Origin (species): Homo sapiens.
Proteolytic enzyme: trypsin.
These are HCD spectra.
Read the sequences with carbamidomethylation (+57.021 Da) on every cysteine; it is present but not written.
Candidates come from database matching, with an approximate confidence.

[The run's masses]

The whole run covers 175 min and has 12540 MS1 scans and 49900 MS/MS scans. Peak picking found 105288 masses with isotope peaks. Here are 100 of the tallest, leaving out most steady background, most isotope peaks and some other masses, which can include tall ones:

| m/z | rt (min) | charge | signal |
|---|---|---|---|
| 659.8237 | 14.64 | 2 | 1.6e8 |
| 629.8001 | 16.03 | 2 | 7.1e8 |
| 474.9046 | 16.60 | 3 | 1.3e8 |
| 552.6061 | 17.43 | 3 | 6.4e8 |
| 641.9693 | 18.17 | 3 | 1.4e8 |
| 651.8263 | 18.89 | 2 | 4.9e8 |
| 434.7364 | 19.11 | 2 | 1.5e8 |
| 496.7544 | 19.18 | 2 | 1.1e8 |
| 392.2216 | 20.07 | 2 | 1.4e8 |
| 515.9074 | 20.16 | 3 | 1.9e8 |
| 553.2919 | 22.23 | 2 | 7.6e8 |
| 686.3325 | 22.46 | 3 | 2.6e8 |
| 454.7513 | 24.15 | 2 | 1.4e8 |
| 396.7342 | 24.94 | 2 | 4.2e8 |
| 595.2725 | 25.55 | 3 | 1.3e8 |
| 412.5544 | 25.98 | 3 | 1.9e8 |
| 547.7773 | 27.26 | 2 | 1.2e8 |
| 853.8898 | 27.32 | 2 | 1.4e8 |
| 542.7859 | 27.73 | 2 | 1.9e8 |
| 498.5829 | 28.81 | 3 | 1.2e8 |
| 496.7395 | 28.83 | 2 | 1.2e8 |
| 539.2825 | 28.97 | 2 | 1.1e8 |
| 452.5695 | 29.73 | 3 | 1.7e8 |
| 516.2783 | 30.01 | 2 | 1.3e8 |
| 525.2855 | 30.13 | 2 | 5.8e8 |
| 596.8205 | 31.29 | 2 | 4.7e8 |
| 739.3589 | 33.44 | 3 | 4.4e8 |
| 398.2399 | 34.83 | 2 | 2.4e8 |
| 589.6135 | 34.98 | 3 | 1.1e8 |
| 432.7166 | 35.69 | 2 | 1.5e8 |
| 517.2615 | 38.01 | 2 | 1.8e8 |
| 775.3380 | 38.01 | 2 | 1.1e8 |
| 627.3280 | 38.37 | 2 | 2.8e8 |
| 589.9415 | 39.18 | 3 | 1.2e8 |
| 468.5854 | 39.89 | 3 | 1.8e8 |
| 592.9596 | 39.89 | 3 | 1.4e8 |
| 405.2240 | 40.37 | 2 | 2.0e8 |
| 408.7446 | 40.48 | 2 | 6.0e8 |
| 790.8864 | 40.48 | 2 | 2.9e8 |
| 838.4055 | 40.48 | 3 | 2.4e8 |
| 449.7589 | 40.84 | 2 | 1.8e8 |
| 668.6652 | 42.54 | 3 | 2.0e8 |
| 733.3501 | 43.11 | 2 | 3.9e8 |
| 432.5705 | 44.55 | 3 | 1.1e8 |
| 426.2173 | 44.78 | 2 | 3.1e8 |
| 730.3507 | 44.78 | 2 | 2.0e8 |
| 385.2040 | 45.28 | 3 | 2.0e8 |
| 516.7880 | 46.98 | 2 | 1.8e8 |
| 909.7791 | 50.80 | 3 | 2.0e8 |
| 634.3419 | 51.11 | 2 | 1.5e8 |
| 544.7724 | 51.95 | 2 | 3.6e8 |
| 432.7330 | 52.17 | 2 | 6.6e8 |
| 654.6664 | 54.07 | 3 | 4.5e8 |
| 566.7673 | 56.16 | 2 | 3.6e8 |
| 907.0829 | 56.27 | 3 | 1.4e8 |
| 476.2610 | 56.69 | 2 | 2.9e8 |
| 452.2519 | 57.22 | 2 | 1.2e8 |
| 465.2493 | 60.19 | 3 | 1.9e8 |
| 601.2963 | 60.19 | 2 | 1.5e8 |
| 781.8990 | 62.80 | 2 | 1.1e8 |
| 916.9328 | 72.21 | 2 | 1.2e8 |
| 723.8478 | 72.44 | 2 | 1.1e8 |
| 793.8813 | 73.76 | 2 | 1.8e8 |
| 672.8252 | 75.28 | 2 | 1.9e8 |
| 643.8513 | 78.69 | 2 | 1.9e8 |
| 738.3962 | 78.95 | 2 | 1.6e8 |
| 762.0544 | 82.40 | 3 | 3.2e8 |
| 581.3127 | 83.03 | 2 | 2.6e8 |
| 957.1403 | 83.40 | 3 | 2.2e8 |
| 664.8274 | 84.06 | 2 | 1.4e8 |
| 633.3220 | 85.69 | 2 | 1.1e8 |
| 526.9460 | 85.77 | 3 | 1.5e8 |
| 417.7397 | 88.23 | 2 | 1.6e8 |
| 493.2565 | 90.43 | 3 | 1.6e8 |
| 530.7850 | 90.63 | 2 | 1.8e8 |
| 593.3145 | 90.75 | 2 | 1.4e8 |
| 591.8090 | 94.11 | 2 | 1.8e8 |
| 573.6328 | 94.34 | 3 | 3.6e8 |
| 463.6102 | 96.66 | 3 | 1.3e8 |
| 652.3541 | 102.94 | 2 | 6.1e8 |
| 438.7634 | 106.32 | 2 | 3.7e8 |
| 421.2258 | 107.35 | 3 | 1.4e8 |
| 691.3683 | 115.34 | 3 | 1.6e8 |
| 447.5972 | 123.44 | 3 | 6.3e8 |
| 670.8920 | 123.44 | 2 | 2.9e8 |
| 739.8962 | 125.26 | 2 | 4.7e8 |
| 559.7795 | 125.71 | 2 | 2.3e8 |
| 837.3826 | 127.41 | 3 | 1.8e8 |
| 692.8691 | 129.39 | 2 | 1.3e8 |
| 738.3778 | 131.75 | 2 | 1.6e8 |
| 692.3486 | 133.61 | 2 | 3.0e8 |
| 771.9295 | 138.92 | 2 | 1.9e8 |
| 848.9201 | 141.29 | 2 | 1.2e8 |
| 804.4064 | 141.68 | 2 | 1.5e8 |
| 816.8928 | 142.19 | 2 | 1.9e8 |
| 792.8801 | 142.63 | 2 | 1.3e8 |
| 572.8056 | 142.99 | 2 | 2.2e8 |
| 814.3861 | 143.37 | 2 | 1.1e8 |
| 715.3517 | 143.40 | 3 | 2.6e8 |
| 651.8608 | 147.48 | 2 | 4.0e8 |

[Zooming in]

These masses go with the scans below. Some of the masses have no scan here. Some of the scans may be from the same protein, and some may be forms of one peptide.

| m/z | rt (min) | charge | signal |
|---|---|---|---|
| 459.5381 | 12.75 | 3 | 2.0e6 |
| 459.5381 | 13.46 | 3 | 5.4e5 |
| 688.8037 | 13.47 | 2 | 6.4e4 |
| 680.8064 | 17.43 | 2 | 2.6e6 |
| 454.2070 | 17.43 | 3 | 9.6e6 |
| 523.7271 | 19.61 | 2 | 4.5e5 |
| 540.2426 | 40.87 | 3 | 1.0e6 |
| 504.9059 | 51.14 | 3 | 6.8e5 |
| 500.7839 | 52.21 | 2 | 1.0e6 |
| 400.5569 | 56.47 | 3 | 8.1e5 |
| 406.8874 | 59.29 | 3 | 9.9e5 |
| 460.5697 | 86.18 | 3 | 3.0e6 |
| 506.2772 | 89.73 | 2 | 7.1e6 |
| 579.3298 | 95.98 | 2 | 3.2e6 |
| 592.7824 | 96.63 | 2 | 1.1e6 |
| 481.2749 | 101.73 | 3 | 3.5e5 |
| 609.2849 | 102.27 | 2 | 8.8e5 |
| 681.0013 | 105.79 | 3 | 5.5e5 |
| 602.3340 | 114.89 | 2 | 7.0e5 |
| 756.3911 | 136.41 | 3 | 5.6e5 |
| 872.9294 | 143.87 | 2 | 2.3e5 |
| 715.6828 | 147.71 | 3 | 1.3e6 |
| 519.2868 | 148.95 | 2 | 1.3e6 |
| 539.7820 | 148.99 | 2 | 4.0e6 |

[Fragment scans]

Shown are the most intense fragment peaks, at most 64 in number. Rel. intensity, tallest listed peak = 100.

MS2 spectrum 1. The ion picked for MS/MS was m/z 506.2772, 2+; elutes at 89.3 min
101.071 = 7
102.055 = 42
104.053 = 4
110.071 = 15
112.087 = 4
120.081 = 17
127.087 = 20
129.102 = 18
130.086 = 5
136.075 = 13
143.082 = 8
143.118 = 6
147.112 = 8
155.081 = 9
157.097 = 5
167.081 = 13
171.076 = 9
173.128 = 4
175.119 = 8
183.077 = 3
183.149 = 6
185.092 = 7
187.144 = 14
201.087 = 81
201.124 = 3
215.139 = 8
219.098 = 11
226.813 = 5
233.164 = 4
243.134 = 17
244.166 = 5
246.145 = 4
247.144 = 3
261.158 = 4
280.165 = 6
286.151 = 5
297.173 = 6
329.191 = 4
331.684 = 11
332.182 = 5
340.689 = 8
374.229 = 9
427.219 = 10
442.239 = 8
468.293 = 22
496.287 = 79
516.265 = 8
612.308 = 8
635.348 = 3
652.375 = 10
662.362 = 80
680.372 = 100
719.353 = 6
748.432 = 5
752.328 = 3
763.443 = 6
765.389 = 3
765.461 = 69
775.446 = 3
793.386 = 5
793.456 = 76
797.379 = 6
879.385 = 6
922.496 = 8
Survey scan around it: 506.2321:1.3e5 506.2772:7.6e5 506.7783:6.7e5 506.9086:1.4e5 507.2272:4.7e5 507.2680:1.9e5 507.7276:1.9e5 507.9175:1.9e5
Interpreted peaks: 219.10 y_2 | 332.18 y_3 | 516.27 y_5 | 286.15 b_2 | 496.29 b_4 | 297.17 b_5 2+ | 680.37 b_6 | 340.69 b_6 2+ | 793.46 b_7 | 922.50 b_8 | 201.09 y_2-H2O | 662.36 b_6-H2O | 331.68 b_6-H2O 2+ | 775.45 b_7-H2O | 468.29 a_4 | 652.38 a_6 | 765.46 a_7 | 157.10 int. PS-CO | 167.08 int. PS-H2O | 173.13 int. SL-CO | 185.09 int. PS | 201.12 int. SL | 215.14 int. LE-CO | 243.13 int. LE | 427.22 int. PSLE | 102.06 Imm-E | 112.09 Imm-R-NH3
Call: REPLPSLEA
Estimated confidence: confident

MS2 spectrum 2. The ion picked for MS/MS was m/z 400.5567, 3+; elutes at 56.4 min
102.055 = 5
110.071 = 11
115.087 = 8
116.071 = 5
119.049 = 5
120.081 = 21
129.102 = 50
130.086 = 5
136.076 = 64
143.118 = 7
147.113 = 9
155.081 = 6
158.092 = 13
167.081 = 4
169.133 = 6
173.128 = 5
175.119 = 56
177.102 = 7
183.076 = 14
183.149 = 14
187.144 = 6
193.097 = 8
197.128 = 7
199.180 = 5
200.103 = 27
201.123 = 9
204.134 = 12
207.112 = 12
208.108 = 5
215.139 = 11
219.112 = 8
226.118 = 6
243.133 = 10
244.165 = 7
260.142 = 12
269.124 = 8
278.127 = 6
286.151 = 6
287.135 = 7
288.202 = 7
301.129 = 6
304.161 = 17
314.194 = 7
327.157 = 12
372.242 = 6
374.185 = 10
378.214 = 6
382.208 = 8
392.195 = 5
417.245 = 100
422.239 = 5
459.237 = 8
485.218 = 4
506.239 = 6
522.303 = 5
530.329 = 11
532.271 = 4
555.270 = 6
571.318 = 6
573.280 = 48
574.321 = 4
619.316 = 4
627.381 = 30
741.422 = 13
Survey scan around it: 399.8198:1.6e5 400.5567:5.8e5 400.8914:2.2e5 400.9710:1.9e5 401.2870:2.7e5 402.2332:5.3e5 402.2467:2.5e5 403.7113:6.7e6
Interpreted peaks: 175.12 y_1 | 304.16 y_2 | 417.25 y_3 | 530.33 y_4 | 627.38 y_5 | 314.19 y_5 2+ | 741.42 y_6 | 200.10 b_2 | 459.24 b_4 | 573.28 b_5 | 158.09 y_1-NH3 | 286.15 y_2-H2O | 287.14 y_2-NH3 | 183.08 b_2-NH3 | 555.27 b_5-H2O | 327.16 b_6-NH3 2+ | 215.14 int. LE-CO | 243.13 int. LE | 260.14 int. MK | 374.19 int. MKN | 102.06 Imm-E
Call: AQMKNPILER
Estimated confidence: confident

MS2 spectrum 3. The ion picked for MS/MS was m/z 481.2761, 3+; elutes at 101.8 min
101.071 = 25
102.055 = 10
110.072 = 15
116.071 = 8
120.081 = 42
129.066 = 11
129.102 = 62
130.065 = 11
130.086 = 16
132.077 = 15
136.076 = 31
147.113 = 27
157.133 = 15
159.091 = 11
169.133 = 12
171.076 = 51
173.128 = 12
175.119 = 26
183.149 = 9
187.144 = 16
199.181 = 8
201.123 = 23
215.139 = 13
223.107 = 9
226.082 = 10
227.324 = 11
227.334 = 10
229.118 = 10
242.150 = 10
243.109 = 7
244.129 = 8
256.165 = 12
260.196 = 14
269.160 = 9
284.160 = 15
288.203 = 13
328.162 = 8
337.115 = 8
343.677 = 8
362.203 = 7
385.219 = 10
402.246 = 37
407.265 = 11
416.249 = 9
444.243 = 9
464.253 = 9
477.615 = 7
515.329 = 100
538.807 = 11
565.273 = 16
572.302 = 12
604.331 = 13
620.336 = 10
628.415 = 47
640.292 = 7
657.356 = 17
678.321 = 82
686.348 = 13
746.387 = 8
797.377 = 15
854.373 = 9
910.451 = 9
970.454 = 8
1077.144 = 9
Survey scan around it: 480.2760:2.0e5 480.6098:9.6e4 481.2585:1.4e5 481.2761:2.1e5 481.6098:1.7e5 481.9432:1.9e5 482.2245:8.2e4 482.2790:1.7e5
Interpreted peaks: 175.12 y_1 | 288.20 y_2 | 402.25 y_3 | 515.33 y_4 | 628.42 y_5 | 657.36 y_11 2+ | 244.13 b_2 | 444.24 b_4 | 572.30 b_5 | 686.35 b_6 | 343.68 b_6 2+ | 464.25 b_8 2+ | 385.22 y_3-NH3 | 797.38 b_7-NH3 | 910.45 b_8-NH3 | 416.25 a_4 | 101.07 Imm-Q
Call: KDSLQNQLINIR
Estimated confidence: confident

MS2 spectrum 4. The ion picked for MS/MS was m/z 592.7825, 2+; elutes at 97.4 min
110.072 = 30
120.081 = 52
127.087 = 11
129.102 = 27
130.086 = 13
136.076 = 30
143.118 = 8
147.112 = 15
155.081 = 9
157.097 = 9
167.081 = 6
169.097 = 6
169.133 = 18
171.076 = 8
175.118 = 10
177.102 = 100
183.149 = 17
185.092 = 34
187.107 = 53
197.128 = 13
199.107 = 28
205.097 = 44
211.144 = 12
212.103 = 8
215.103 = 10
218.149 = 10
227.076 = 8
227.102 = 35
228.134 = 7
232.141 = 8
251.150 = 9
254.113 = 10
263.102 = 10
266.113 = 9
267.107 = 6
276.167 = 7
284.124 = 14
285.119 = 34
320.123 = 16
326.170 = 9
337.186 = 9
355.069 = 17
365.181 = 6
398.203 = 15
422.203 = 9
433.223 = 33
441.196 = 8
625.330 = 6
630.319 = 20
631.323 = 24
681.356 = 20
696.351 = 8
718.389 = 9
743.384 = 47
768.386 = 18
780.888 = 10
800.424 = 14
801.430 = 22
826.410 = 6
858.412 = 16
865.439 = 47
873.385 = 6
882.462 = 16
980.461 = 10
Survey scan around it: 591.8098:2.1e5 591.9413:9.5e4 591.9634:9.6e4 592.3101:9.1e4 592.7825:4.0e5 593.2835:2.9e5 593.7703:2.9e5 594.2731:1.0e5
Interpreted peaks: 285.12 y_2 | 398.20 y_3 | 681.36 y_6 | 768.39 y_7 | 865.44 y_8 | 433.22 y_8 2+ | 980.46 y_9 | 205.10 b_2 | 320.12 b_3 | 267.11 y_2-H2O | 177.10 a_2 | 110.07 Imm-H | 120.08 Imm-F
Call: GFDPSSPVLHE
Estimated confidence: confident

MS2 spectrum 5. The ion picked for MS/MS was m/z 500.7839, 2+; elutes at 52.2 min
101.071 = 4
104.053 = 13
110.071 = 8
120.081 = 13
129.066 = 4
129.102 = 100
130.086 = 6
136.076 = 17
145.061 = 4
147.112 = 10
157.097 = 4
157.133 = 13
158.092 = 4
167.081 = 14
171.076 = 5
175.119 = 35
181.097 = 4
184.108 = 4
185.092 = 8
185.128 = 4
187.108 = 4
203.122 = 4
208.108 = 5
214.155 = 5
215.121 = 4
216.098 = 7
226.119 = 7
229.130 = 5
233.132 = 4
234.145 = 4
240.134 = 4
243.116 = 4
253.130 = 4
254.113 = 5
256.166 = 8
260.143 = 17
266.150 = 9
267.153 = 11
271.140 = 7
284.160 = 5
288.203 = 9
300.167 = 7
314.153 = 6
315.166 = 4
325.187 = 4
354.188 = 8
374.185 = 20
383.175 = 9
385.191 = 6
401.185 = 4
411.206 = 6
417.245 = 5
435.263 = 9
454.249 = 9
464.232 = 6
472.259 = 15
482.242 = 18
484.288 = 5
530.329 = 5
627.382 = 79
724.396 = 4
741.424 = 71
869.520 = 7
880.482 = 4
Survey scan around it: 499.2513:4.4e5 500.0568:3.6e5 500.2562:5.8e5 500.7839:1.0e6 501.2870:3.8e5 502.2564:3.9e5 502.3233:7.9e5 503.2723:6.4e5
Compared with scan 2, this peptide measures about 199.10 Da lighter. The peaks in common include that scan's y_1, y_3, y_4, y_5 and y_6. Shifted by that mass: that scan's b_4 to 260.14 (b_2 here), b_5 to 374.19 (b_3 here).
Interpreted peaks: 175.12 y_1 | 417.25 y_3 | 530.33 y_4 | 627.38 y_5 | 741.42 y_6 | 869.52 y_7 | 435.26 y_7 2+ | 260.14 b_2 | 374.19 b_3 | 158.09 y_1-NH3 | 724.40 y_6-NH3 | 243.12 b_2-NH3 | 325.19 int. NPI | 104.05 Imm-M
Call: MKNPILER
Estimated confidence: confident

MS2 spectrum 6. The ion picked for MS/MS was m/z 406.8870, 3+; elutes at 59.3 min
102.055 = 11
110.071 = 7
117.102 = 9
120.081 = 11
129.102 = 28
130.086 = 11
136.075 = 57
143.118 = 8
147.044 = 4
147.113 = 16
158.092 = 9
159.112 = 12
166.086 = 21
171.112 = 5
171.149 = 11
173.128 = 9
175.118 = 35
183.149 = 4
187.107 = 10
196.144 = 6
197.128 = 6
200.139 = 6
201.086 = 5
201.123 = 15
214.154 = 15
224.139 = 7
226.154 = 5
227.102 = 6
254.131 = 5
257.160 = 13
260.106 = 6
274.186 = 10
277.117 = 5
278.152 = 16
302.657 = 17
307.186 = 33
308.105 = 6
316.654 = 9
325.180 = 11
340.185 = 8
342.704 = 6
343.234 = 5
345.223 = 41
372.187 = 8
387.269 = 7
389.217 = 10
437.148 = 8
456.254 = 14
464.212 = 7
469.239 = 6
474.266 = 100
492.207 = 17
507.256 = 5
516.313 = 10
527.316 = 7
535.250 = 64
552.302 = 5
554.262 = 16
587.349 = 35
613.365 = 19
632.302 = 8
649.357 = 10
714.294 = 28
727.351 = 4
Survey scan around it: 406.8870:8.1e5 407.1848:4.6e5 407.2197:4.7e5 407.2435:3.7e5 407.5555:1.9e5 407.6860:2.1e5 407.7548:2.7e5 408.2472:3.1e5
Interpreted peaks: 175.12 y_1 | 274.19 y_2 | 345.22 y_3 | 474.27 y_4 | 587.35 y_5 | 342.70 y_6 2+ | 200.14 b_2 | 257.16 b_3 | 372.19 b_4 | 535.25 b_5 | 632.30 b_6 | 316.65 b_6 2+ | 158.09 y_1-NH3 | 456.25 y_4-H2O | 120.08 b_3-H2O 2+ | 507.26 a_5 | 143.12 int. AV-CO | 171.11 int. AV | 201.09 int. EA | 340.19 int. PLE | 464.21 int. KGDY | 102.06 Imm-E | 136.08 Imm-Y
Call: AKGDYPLEAVR
Estimated confidence: confident

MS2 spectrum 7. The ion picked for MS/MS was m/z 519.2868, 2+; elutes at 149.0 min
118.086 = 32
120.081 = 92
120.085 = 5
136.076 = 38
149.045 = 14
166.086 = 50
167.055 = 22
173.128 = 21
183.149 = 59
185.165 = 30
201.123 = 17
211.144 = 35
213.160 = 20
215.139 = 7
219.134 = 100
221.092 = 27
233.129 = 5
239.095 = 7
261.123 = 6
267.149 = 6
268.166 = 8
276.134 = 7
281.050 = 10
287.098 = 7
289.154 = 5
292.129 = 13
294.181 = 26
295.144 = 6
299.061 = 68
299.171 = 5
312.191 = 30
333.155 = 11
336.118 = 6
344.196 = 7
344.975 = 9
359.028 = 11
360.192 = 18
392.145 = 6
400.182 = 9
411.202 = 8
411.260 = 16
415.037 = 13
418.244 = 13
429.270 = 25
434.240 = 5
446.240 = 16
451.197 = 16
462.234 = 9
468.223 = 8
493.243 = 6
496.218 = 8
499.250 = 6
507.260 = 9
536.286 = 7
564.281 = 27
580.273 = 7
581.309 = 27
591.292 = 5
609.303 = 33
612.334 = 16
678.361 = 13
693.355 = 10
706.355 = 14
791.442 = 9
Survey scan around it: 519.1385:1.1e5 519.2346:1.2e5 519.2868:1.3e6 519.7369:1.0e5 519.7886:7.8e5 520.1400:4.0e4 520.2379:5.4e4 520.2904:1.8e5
Interpreted peaks: 118.09 y_1 | 219.13 y_2 | 429.27 y_4 | 221.09 b_2 | 292.13 b_3 | 496.22 b_5 | 609.30 b_6 | 706.36 b_7 | 201.12 y_2-H2O | 411.26 y_4-H2O | 591.29 b_6-H2O | 468.22 a_5 | 581.31 a_6 | 678.36 a_7 | 268.17 int. GLP | 276.13 int. GAF | 294.18 int. PIT-H2O | 312.19 int. PIT | 333.16 int. GAFG | 120.08 Imm-F | 136.08 Imm-Y
Call: YGAFGLPITV
Estimated confidence: confident

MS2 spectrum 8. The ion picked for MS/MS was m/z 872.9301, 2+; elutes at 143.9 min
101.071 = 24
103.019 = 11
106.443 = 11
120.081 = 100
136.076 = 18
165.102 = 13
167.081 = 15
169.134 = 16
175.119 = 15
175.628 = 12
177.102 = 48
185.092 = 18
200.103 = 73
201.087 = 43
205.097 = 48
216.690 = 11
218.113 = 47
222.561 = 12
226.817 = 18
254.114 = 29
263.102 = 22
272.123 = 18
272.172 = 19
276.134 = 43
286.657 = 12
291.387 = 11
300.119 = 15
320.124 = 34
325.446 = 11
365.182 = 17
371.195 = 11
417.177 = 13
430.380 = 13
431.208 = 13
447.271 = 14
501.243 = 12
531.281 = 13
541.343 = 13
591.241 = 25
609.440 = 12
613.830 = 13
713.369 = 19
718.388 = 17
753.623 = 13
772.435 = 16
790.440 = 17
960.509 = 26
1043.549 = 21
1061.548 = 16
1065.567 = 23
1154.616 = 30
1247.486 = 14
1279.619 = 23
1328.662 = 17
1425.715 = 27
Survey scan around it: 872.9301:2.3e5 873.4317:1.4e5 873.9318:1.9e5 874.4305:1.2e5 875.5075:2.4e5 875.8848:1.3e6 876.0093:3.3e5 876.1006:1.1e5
Relative to scan 4, this peptide measures about 560.30 Da heavier. The peaks in common include scan 4's b_2 and b_3. Shifted by that mass, divided by the ion's charge: that scan's y_8 to 1425.72 (y_13 here), y_8 2+ to 713.37 (y_13 2+ here).
Interpreted peaks: 218.11 y_2 | 365.18 y_3 | 1154.62 y_10 | 1425.72 y_13 | 713.37 y_13 2+ | 205.10 b_2 | 320.12 b_3 | 417.18 b_4 | 591.24 b_6 | 1279.62 b_12 | 200.10 y_2-H2O | 201.09 y_2-NH3 | 177.10 a_2 | 167.08 int. PS-H2O | 185.09 int. PS | 254.11 int. PSS-H2O | 263.10 int. FD | 272.12 int. PSS | 276.13 int. FQ | 300.12 int. DPS | 447.27 int. PVLH | 101.07 Imm-Q | 120.08 Imm-F
Call: GFDPSSPVLHELTFQA
Estimated confidence: fairly confident

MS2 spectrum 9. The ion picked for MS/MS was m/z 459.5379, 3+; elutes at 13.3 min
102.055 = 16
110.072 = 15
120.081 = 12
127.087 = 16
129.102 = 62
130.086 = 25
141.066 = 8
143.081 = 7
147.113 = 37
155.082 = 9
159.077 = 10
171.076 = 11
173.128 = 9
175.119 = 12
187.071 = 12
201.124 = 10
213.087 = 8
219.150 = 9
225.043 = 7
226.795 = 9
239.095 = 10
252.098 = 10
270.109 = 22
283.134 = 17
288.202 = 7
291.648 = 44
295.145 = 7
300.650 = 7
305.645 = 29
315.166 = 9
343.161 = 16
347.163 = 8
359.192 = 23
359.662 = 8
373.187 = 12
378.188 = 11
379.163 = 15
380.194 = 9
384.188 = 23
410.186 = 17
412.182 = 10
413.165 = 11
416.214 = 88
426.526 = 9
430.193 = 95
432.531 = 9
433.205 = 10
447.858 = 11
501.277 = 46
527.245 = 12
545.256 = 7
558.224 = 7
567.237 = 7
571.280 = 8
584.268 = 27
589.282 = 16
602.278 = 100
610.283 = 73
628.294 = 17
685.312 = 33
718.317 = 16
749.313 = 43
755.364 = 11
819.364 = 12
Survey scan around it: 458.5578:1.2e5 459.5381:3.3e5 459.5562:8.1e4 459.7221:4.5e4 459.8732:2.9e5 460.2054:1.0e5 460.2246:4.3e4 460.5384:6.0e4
Interpreted peaks: 147.11 y_1 | 359.19 y_3 | 416.21 y_4 | 545.26 y_5 | 602.28 y_6 | 749.31 y_7 | 315.17 b_3 | 430.19 b_4 | 527.25 b_5 | 628.29 b_6 | 129.10 y_1-H2O | 130.09 y_1-NH3 | 584.27 y_6-H2O | 685.31 y_7-CH4SO | 412.18 b_4-H2O | 413.17 b_4-NH3 | 610.28 b_6-H2O | 305.65 b_6-H2O 2+ | 379.16 b_7-H2O 2+ | 127.09 int. GP-CO | 155.08 int. GP | 159.08 int. AD-CO | 187.07 int. AD | 213.09 int. DP | 270.11 int. GPD | 102.06 Imm-E
Call: KADDPTM[+15.9949]GEGPDK
Estimated confidence: confident

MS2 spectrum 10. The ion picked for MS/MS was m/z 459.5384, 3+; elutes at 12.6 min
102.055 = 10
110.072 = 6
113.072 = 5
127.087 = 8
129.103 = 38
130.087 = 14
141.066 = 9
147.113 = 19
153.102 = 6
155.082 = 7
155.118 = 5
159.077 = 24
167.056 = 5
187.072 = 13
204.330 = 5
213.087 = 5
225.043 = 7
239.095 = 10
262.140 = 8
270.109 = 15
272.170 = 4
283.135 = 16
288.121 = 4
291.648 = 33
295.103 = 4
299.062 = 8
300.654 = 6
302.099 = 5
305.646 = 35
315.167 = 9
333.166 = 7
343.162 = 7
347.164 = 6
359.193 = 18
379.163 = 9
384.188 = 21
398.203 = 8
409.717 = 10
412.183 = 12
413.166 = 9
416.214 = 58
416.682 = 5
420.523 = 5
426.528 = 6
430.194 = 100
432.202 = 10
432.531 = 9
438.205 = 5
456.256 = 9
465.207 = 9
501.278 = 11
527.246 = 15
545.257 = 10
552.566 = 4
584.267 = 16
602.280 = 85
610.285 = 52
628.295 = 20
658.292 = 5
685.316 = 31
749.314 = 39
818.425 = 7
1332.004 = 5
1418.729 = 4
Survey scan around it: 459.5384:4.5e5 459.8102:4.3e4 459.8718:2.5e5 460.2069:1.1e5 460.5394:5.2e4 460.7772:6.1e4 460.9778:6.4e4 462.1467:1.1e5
Same precursor as scan 9. Shared peaks include that scan's b_5, b_6, y_1, y_3, y_4, y_5, y_6 and y_7.
Interpreted peaks: 147.11 y_1 | 262.14 y_2 | 359.19 y_3 | 416.21 y_4 | 545.26 y_5 | 602.28 y_6 | 749.31 y_7 | 315.17 b_3 | 430.19 b_4 | 527.25 b_5 | 628.30 b_6 | 416.68 b_8 2+ | 129.10 y_1-H2O | 130.09 y_1-NH3 | 398.20 y_4-H2O | 584.27 y_6-H2O | 685.32 y_7-CH4SO | 465.21 y_9-H2O 2+ | 412.18 b_4-H2O | 413.17 b_4-NH3 | 610.29 b_6-H2O | 305.65 b_6-H2O 2+ | 379.16 b_7-H2O 2+ | 438.21 parent-CH4SO 3+ | 127.09 int. GP-CO | 155.08 int. GP | 159.08 int. AD-CO | 187.07 int. AD | 213.09 int. DP | 270.11 int. GPD | 302.10 int. ADD | 102.06 Imm-E
Call: KADDPTM[+15.9949]GEGPDK
Estimated confidence: confident

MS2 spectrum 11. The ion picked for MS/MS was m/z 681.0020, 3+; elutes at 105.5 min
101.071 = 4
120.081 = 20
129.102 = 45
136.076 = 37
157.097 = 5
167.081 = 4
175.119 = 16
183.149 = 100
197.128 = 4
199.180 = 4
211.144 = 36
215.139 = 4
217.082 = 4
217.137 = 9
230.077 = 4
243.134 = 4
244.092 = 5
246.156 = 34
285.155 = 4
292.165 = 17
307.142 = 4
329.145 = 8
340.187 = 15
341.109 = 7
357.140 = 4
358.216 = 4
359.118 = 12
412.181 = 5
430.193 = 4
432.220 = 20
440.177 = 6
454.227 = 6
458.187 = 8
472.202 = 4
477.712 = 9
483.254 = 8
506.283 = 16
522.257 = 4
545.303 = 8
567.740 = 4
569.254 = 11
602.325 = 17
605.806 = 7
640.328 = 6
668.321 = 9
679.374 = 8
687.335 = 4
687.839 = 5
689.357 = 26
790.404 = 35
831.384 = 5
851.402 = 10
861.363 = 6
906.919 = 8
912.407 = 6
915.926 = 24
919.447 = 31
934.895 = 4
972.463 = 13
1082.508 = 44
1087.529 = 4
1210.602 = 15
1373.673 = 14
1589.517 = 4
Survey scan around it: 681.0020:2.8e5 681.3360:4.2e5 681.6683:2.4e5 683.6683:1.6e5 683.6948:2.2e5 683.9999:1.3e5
Interpreted peaks: 175.12 y_1 | 246.16 y_2 | 432.22 y_4 | 545.30 y_5 | 602.33 y_6 | 689.36 y_7 | 790.40 y_8 | 919.45 y_9 | 1082.51 y_10 | 1210.60 y_11 | 605.81 y_11 2+ | 1373.67 y_12 | 687.34 y_12 2+ | 851.40 y_15 2+ | 915.93 y_16 2+ | 972.46 y_17 2+ | 211.14 b_2 | 340.19 b_3 | 454.23 b_4 | 569.25 b_5 | 668.32 b_6 | 831.38 b_7 | 906.92 y_16-H2O 2+ | 183.15 a_2 | 640.33 a_6 | 215.14 int. IE-CO | 230.08 int. ND | 243.13 int. IE | 244.09 int. EN | 292.17 int. YK | 329.15 int. NDV | 341.11 int. END-H2O | 359.12 int. END | 458.19 int. ENDV | 472.20 int. IEND | 522.26 int. KYET | 136.08 Imm-Y | 687.84 y_12 2+ M+1
Call: PIENDVYKYETSGIGEAR
Estimated confidence: confident

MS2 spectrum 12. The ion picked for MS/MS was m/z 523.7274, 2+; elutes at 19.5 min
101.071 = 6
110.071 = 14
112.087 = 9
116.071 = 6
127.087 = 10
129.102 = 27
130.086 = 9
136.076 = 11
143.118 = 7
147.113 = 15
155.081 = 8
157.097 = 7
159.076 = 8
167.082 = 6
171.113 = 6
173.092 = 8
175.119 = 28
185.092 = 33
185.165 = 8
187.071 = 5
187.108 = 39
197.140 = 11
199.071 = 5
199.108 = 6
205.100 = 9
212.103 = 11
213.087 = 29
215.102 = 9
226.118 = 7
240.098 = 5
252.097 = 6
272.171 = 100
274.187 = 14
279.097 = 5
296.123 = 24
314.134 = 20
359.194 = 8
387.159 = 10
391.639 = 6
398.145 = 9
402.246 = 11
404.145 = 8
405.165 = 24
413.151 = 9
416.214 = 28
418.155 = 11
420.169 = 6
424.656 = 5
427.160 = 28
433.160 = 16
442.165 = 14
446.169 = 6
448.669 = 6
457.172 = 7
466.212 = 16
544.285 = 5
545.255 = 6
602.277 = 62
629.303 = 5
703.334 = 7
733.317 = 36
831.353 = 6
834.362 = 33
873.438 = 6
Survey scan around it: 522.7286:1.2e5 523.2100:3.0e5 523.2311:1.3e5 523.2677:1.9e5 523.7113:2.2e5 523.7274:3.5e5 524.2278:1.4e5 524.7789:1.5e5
Relative to scan 9, this peptide measures about 330.15 Da lighter. The peaks in common include scan 9's y_1, y_3, y_4, y_5 and y_6.
Interpreted peaks: 147.11 y_1 | 359.19 y_3 | 416.21 y_4 | 545.26 y_5 | 602.28 y_6 | 733.32 y_7 | 834.36 y_8 | 466.21 y_9 2+ | 213.09 b_2 | 314.13 b_3 | 129.10 y_1-H2O | 130.09 y_1-NH3 | 296.12 b_3-H2O | 427.16 b_4-H2O | 185.09 a_2
Call: DPTMGEGPDK
Estimated confidence: confident

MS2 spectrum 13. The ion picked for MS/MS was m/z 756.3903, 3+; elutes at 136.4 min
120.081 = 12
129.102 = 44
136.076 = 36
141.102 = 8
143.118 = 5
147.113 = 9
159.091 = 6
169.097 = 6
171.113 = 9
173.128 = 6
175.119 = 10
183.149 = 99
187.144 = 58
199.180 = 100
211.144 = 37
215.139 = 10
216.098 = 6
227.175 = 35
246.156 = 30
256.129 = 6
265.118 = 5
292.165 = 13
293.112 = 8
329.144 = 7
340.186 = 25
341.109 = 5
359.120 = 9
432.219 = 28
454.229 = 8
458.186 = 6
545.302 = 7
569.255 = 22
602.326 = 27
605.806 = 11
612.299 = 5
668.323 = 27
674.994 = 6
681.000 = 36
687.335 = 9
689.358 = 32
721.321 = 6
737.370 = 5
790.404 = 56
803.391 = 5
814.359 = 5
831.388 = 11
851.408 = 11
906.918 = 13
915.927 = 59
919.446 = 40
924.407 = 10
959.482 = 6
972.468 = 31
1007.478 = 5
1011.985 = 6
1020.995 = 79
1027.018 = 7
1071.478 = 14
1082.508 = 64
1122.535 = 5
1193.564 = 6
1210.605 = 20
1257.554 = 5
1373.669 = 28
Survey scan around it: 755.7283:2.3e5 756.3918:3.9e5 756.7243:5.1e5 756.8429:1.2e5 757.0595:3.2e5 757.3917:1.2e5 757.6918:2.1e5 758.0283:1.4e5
Compared with scan 11, the neutral mass is about 226.16 Da heavier. Shared peaks include that scan's y_10, y_11, y_11 2+, y_12, y_12 2+, y_15 2+, y_16 2+ and y_17 2+.
Interpreted peaks: 175.12 y_1 | 246.16 y_2 | 432.22 y_4 | 545.30 y_5 | 602.33 y_6 | 689.36 y_7 | 790.40 y_8 | 919.45 y_9 | 1082.51 y_10 | 1210.61 y_11 | 605.81 y_11 2+ | 1373.67 y_12 | 687.34 y_12 2+ | 851.41 y_15 2+ | 915.93 y_16 2+ | 972.47 y_17 2+ | 1021.00 y_18 2+ | 681.00 y_18 3+ | 227.18 b_2 | 906.92 y_16-H2O 2+ | 1011.99 y_18-H2O 2+ | 199.18 a_2 | 143.12 int. GI-CO | 171.11 int. GI | 183.15 int. LP-CO | 211.14 int. LP | 265.12 int. YE-CO | 292.17 int. YK | 293.11 int. YE | 329.14 int. NDV | 340.19 int. PIE | 341.11 int. END-H2O | 359.12 int. END | 454.23 int. PIEN | 458.19 int. ENDV | 569.26 int. PIEND | 668.32 int. PIENDV | 136.08 Imm-Y
Call: LLPIENDVYKYETSGIGEAR
Estimated confidence: confident

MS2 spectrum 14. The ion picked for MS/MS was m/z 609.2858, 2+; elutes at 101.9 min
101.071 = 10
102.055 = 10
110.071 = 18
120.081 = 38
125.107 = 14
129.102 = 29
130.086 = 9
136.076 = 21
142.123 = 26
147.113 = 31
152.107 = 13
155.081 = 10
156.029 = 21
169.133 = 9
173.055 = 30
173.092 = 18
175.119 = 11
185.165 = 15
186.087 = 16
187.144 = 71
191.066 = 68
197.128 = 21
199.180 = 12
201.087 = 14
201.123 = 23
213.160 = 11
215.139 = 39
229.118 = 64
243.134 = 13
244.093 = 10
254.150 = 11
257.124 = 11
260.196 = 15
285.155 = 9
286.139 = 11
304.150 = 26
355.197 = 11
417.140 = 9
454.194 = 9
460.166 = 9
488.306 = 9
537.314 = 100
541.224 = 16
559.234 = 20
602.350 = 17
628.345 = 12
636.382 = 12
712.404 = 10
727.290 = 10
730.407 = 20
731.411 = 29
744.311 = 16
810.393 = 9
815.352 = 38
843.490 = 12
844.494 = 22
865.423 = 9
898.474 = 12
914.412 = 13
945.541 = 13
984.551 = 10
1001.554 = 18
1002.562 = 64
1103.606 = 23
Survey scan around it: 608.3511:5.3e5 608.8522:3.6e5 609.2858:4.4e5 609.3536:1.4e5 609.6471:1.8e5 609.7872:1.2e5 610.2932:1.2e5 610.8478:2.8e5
Interpreted peaks: 191.07 y_2 | 304.15 y_3 | 201.09 b_2 | 460.17 b_5 | 559.23 b_6 | 744.31 b_8 | 815.35 b_9 | 914.41 b_10 | 173.06 y_2-H2O | 286.14 y_3-H2O | 541.22 b_6-H2O | 727.29 b_8-NH3 | 173.09 a_2 | 257.12 int. ANA | 285.16 int. VAN | 102.06 Imm-E
Call: AEGSDVANAVLDG
Estimated confidence: confident

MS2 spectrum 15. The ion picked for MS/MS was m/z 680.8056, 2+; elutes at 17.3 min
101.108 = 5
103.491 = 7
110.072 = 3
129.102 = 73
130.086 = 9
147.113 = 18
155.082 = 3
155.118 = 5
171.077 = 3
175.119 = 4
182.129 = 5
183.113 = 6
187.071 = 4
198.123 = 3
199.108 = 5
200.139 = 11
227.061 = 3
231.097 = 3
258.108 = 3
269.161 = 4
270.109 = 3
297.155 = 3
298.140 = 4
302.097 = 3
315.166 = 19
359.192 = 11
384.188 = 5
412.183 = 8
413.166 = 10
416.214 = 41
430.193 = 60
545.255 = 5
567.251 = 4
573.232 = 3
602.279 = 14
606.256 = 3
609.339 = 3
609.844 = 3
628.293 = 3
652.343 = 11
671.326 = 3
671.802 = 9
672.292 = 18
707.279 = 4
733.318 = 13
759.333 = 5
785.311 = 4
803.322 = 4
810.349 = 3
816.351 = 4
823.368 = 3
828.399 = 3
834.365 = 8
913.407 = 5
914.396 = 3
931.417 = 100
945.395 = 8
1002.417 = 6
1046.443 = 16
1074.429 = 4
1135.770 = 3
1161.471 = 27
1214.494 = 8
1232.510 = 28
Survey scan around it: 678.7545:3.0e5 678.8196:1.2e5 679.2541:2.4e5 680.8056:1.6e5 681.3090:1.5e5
Relative to scan 9, the neutral mass is about 16.00 Da lighter. Shared peaks include that scan's b_3, b_4, b_6, y_1, y_3, y_4, y_5 and y_6. Moved by the same mass: scan 9's y_7 to 733.32.
Interpreted peaks: 147.11 y_1 | 359.19 y_3 | 416.21 y_4 | 545.26 y_5 | 602.28 y_6 | 733.32 y_7 | 834.37 y_8 | 931.42 y_9 | 1046.44 y_10 | 1161.47 y_11 | 1232.51 y_12 | 200.14 b_2 | 315.17 b_3 | 430.19 b_4 | 628.29 b_6 | 759.33 b_7 | 816.35 b_8 | 945.40 b_9 | 1002.42 b_10 | 1214.49 b_12 | 129.10 y_1-H2O | 130.09 y_1-NH3 | 913.41 y_9-H2O | 914.40 y_9-NH3 | 182.13 b_2-H2O | 183.11 b_2-NH3 | 297.16 b_3-H2O | 298.14 b_3-NH3 | 412.18 b_4-H2O | 413.17 b_4-NH3 | 101.11 a_1 | 671.80 parent-H2O 2+ | 672.29 parent-NH3 2+ | 155.08 int. GP | 187.07 int. AD | 199.11 int. PT | 270.11 int. GPD | 302.10 int. ADD | 573.23 int. PTMGEG
Call: KADDPTMGEGPDK
Estimated confidence: confident

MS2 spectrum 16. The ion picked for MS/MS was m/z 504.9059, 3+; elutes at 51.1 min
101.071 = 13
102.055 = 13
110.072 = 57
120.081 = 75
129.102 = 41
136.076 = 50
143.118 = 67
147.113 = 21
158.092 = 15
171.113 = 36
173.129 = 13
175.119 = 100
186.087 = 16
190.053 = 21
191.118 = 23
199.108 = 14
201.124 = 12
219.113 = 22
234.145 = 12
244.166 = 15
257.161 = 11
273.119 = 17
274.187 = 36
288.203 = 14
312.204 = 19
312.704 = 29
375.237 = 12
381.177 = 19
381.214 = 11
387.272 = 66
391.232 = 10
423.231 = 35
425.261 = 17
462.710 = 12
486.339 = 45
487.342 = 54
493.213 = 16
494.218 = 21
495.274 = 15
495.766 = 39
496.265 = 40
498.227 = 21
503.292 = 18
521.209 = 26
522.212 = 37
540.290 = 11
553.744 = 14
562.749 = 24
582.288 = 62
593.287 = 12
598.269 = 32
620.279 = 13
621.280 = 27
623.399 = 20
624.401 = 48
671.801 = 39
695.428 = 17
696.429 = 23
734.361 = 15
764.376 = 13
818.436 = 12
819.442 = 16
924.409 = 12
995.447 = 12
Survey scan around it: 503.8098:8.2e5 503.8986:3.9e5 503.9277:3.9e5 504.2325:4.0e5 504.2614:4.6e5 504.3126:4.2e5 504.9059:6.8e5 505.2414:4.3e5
Interpreted peaks: 175.12 y_1 | 288.20 y_2 | 425.26 y_3 | 540.29 y_4 | 764.38 y_6 | 924.41 y_7 | 462.71 y_7 2+ | 995.45 y_8 | 498.23 y_8 2+ | 562.75 y_9 2+ | 598.27 y_10 2+ | 671.80 y_11 2+ | 171.11 b_2 | 158.09 y_1-NH3 | 553.74 y_9-H2O 2+ | 143.12 a_2 | 102.06 Imm-E | 110.07 Imm-H | 120.08 Imm-F
Call: AVFAEACSHDHLR
Estimated confidence: confident

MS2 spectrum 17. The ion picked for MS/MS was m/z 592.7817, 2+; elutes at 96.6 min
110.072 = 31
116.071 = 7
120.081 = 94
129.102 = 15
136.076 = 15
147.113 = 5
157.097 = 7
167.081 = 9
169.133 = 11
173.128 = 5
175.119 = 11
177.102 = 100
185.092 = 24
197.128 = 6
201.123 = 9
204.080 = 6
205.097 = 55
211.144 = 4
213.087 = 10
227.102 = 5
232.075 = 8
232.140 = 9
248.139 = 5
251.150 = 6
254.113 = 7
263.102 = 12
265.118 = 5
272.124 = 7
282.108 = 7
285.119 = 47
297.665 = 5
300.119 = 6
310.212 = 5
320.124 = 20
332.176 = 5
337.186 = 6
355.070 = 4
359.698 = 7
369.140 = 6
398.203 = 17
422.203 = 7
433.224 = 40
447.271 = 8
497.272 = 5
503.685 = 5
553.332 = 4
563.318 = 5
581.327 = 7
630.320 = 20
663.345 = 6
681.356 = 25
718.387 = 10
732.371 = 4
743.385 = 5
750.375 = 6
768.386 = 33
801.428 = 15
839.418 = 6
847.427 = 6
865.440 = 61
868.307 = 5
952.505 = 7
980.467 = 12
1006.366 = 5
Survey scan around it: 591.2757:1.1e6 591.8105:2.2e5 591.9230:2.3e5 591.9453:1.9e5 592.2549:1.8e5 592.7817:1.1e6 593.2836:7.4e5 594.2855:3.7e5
The same precursor as scan 4. Recurring here: that scan's b_3, y_2, y_3, y_6, y_7, y_8, y_8 2+ and y_9.
Interpreted peaks: 285.12 y_2 | 398.20 y_3 | 497.27 y_4 | 297.67 y_5 2+ | 681.36 y_6 | 768.39 y_7 | 865.44 y_8 | 433.22 y_8 2+ | 980.47 y_9 | 205.10 b_2 | 320.12 b_3 | 663.35 y_6-H2O | 332.18 y_6-H2O 2+ | 750.38 y_7-H2O | 847.43 y_8-H2O | 177.10 a_2 | 157.10 int. PS-CO | 167.08 int. PS-H2O | 169.13 int. PV-CO | 185.09 int. PS | 197.13 int. PV | 213.09 int. DP | 251.15 int. LH | 254.11 int. PSS-H2O | 263.10 int. FD | 272.12 int. PSS | 282.11 int. DPS-H2O | 300.12 int. DPS | 310.21 int. PVL | 447.27 int. PVLH | 581.33 int. PSSPVL | 110.07 Imm-H | 120.08 Imm-F
Call: GFDPSSPVLHE
Estimated confidence: confident

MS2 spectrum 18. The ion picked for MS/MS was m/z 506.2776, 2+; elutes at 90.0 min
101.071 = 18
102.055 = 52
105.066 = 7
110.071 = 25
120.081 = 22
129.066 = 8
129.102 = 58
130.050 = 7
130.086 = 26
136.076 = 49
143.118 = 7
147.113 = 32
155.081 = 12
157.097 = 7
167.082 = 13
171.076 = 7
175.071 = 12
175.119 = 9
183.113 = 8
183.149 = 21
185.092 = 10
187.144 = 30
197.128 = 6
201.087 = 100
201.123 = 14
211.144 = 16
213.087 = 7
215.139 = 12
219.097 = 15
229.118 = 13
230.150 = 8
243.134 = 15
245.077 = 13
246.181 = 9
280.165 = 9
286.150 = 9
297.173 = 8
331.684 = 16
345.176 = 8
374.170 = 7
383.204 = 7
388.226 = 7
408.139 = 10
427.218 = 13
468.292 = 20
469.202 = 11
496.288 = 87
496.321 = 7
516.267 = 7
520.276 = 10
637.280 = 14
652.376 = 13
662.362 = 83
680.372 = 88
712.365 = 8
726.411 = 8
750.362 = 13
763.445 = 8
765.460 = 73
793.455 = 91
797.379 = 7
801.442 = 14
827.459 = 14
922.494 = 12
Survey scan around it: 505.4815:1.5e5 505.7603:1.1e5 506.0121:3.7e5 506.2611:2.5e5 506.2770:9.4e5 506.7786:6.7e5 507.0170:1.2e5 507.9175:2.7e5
Same precursor as scan 1. The peaks in common include scan 1's b_2, b_4, b_5 2+, b_6, b_7, b_8, y_2 and y_5.
Interpreted peaks: 219.10 y_2 | 516.27 y_5 | 286.15 b_2 | 383.20 b_3 | 496.29 b_4 | 297.17 b_5 2+ | 680.37 b_6 | 793.46 b_7 | 922.49 b_8 | 201.09 y_2-H2O | 662.36 b_6-H2O | 331.68 b_6-H2O 2+ | 388.23 b_7-H2O 2+ | 468.29 a_4 | 652.38 a_6 | 765.46 a_7 | 427.22 int. PSLE | 102.06 Imm-E
Call: REPLPSLEA
Estimated confidence: confident

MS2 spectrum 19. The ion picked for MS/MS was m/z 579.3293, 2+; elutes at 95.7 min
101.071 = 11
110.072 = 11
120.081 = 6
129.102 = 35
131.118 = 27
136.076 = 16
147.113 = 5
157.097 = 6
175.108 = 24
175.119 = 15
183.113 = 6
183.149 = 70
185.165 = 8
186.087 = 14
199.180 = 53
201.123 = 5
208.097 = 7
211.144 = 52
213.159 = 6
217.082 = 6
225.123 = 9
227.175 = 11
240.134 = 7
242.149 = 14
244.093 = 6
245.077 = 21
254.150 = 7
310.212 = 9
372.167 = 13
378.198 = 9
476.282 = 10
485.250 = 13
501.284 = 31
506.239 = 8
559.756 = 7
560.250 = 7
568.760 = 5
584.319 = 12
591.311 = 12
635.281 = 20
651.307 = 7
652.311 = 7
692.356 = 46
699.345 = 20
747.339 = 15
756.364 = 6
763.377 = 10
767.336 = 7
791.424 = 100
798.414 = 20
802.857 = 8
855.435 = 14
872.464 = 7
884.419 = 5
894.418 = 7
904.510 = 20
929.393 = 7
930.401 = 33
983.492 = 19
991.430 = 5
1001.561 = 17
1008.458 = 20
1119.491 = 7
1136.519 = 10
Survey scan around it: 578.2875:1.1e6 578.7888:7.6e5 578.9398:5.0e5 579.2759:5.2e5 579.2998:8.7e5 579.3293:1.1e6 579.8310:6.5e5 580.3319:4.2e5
Interpreted peaks: 175.12 y_1 | 476.28 y_4 | 591.31 y_5 | 692.36 y_6 | 791.42 y_7 | 904.51 y_8 | 1001.56 y_9 | 501.28 y_9 2+ | 157.10 b_2 | 254.15 b_3 | 129.10 a_2 | 310.21 int. VPI
Call: GVPIVTDSTLR
Estimated confidence: confident

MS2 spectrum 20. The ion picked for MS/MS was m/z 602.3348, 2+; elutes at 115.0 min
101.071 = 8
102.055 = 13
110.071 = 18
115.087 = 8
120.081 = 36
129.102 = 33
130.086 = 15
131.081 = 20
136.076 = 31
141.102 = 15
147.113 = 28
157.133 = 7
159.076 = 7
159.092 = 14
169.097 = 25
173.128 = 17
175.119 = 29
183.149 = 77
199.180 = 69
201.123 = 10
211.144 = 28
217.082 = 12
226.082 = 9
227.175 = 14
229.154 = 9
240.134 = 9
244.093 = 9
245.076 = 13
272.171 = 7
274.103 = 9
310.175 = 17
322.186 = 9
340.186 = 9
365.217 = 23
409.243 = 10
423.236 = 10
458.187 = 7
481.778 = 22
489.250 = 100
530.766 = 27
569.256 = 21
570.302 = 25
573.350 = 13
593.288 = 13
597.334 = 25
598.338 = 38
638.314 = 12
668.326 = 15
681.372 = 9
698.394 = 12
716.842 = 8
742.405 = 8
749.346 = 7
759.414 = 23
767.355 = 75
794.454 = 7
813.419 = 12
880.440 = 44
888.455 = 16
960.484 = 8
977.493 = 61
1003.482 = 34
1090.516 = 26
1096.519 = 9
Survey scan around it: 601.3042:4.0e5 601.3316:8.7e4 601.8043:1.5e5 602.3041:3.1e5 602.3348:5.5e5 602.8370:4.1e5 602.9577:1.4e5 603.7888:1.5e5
Relative to scan 13, this peptide measures about 1063.49 Da lighter. Recurring here: that scan's b_2. Moved by the same mass, divided by the ion's charge: scan 13's y_11 to 147.11 (y_1 here), y_12 to 310.18 (y_2 here), y_18 2+ to 489.25 (y_8 2+ here).
Interpreted peaks: 147.11 y_1 | 310.18 y_2 | 409.24 y_3 | 638.31 y_5 | 767.36 y_6 | 880.44 y_7 | 977.49 y_8 | 489.25 y_8 2+ | 227.18 b_2 | 129.10 y_1-H2O | 130.09 y_1-NH3 | 749.35 y_6-H2O | 199.18 a_2 | 340.19 int. PIE | 458.19 int. ENDV | 569.26 int. PIEND | 668.33 int. PIENDV | 102.06 Imm-E | 136.08 Imm-Y
Call: LLPIENDVYK
Estimated confidence: confident

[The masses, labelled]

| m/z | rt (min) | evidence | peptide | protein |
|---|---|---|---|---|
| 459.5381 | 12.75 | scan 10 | KADDPTM[+15.9949]GEGPDK | STXBP1 |
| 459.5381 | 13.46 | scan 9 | KADDPTM[+15.9949]GEGPDK | STXBP1 |
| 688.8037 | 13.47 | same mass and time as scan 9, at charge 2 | KADDPTM[+15.9949]GEGPDK | STXBP1 |
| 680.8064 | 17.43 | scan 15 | KADDPTMGEGPDK | STXBP1 |
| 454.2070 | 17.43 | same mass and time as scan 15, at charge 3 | KADDPTMGEGPDK | STXBP1 |
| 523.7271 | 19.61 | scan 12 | DPTMGEGPDK | STXBP1 |
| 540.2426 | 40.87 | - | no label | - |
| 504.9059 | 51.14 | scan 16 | AVFAEACSHDHLR | ATG2B |
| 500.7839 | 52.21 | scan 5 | MKNPILER | STXBP1 |
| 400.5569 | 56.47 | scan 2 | AQMKNPILER | STXBP1 |
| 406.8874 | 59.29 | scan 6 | AKGDYPLEAVR | PKM |
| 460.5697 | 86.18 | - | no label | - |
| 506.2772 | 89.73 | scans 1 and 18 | REPLPSLEA | STXBP1 (or a close relative) |
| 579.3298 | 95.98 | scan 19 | GVPIVTDSTLR | STXBP1 |
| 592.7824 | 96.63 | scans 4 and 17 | GFDPSSPVLHE | STXBP1 |
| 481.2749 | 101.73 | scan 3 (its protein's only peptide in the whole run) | KDSLQNQLINIR | PLEKHA6 (rests on one peptide) |
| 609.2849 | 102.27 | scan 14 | AEGSDVANAVLDG | PKM |
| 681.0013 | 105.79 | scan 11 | PIENDVYKYETSGIGEAR | STXBP1 |
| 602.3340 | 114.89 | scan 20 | LLPIENDVYK | STXBP1 |
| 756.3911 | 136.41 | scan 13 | LLPIENDVYKYETSGIGEAR | STXBP1 |
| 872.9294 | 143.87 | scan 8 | GFDPSSPVLHELTFQA | STXBP1 |
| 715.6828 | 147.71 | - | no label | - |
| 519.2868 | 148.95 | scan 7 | YGAFGLPITV | GSTK1 |
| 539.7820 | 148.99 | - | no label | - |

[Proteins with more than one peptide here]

- Scans 1, 2, 4, 5, 8, 9, 10, 11, 12, 13, 15, 17, 18, 19 and 20: 11 peptides of Syntaxin-binding protein 1 (STXBP1, P61764). These scans cover residues 65-73, 162-171, 213-225, 236-251, 256-275 and 447-457 of its 594 residues. 1 of the peptides could also come from a close relative.
- Scans 6 and 14: 2 peptides of Pyruvate kinase PKM (PKM, P14618). These scans cover residues 343-355 and 366-376 of its 531 residues.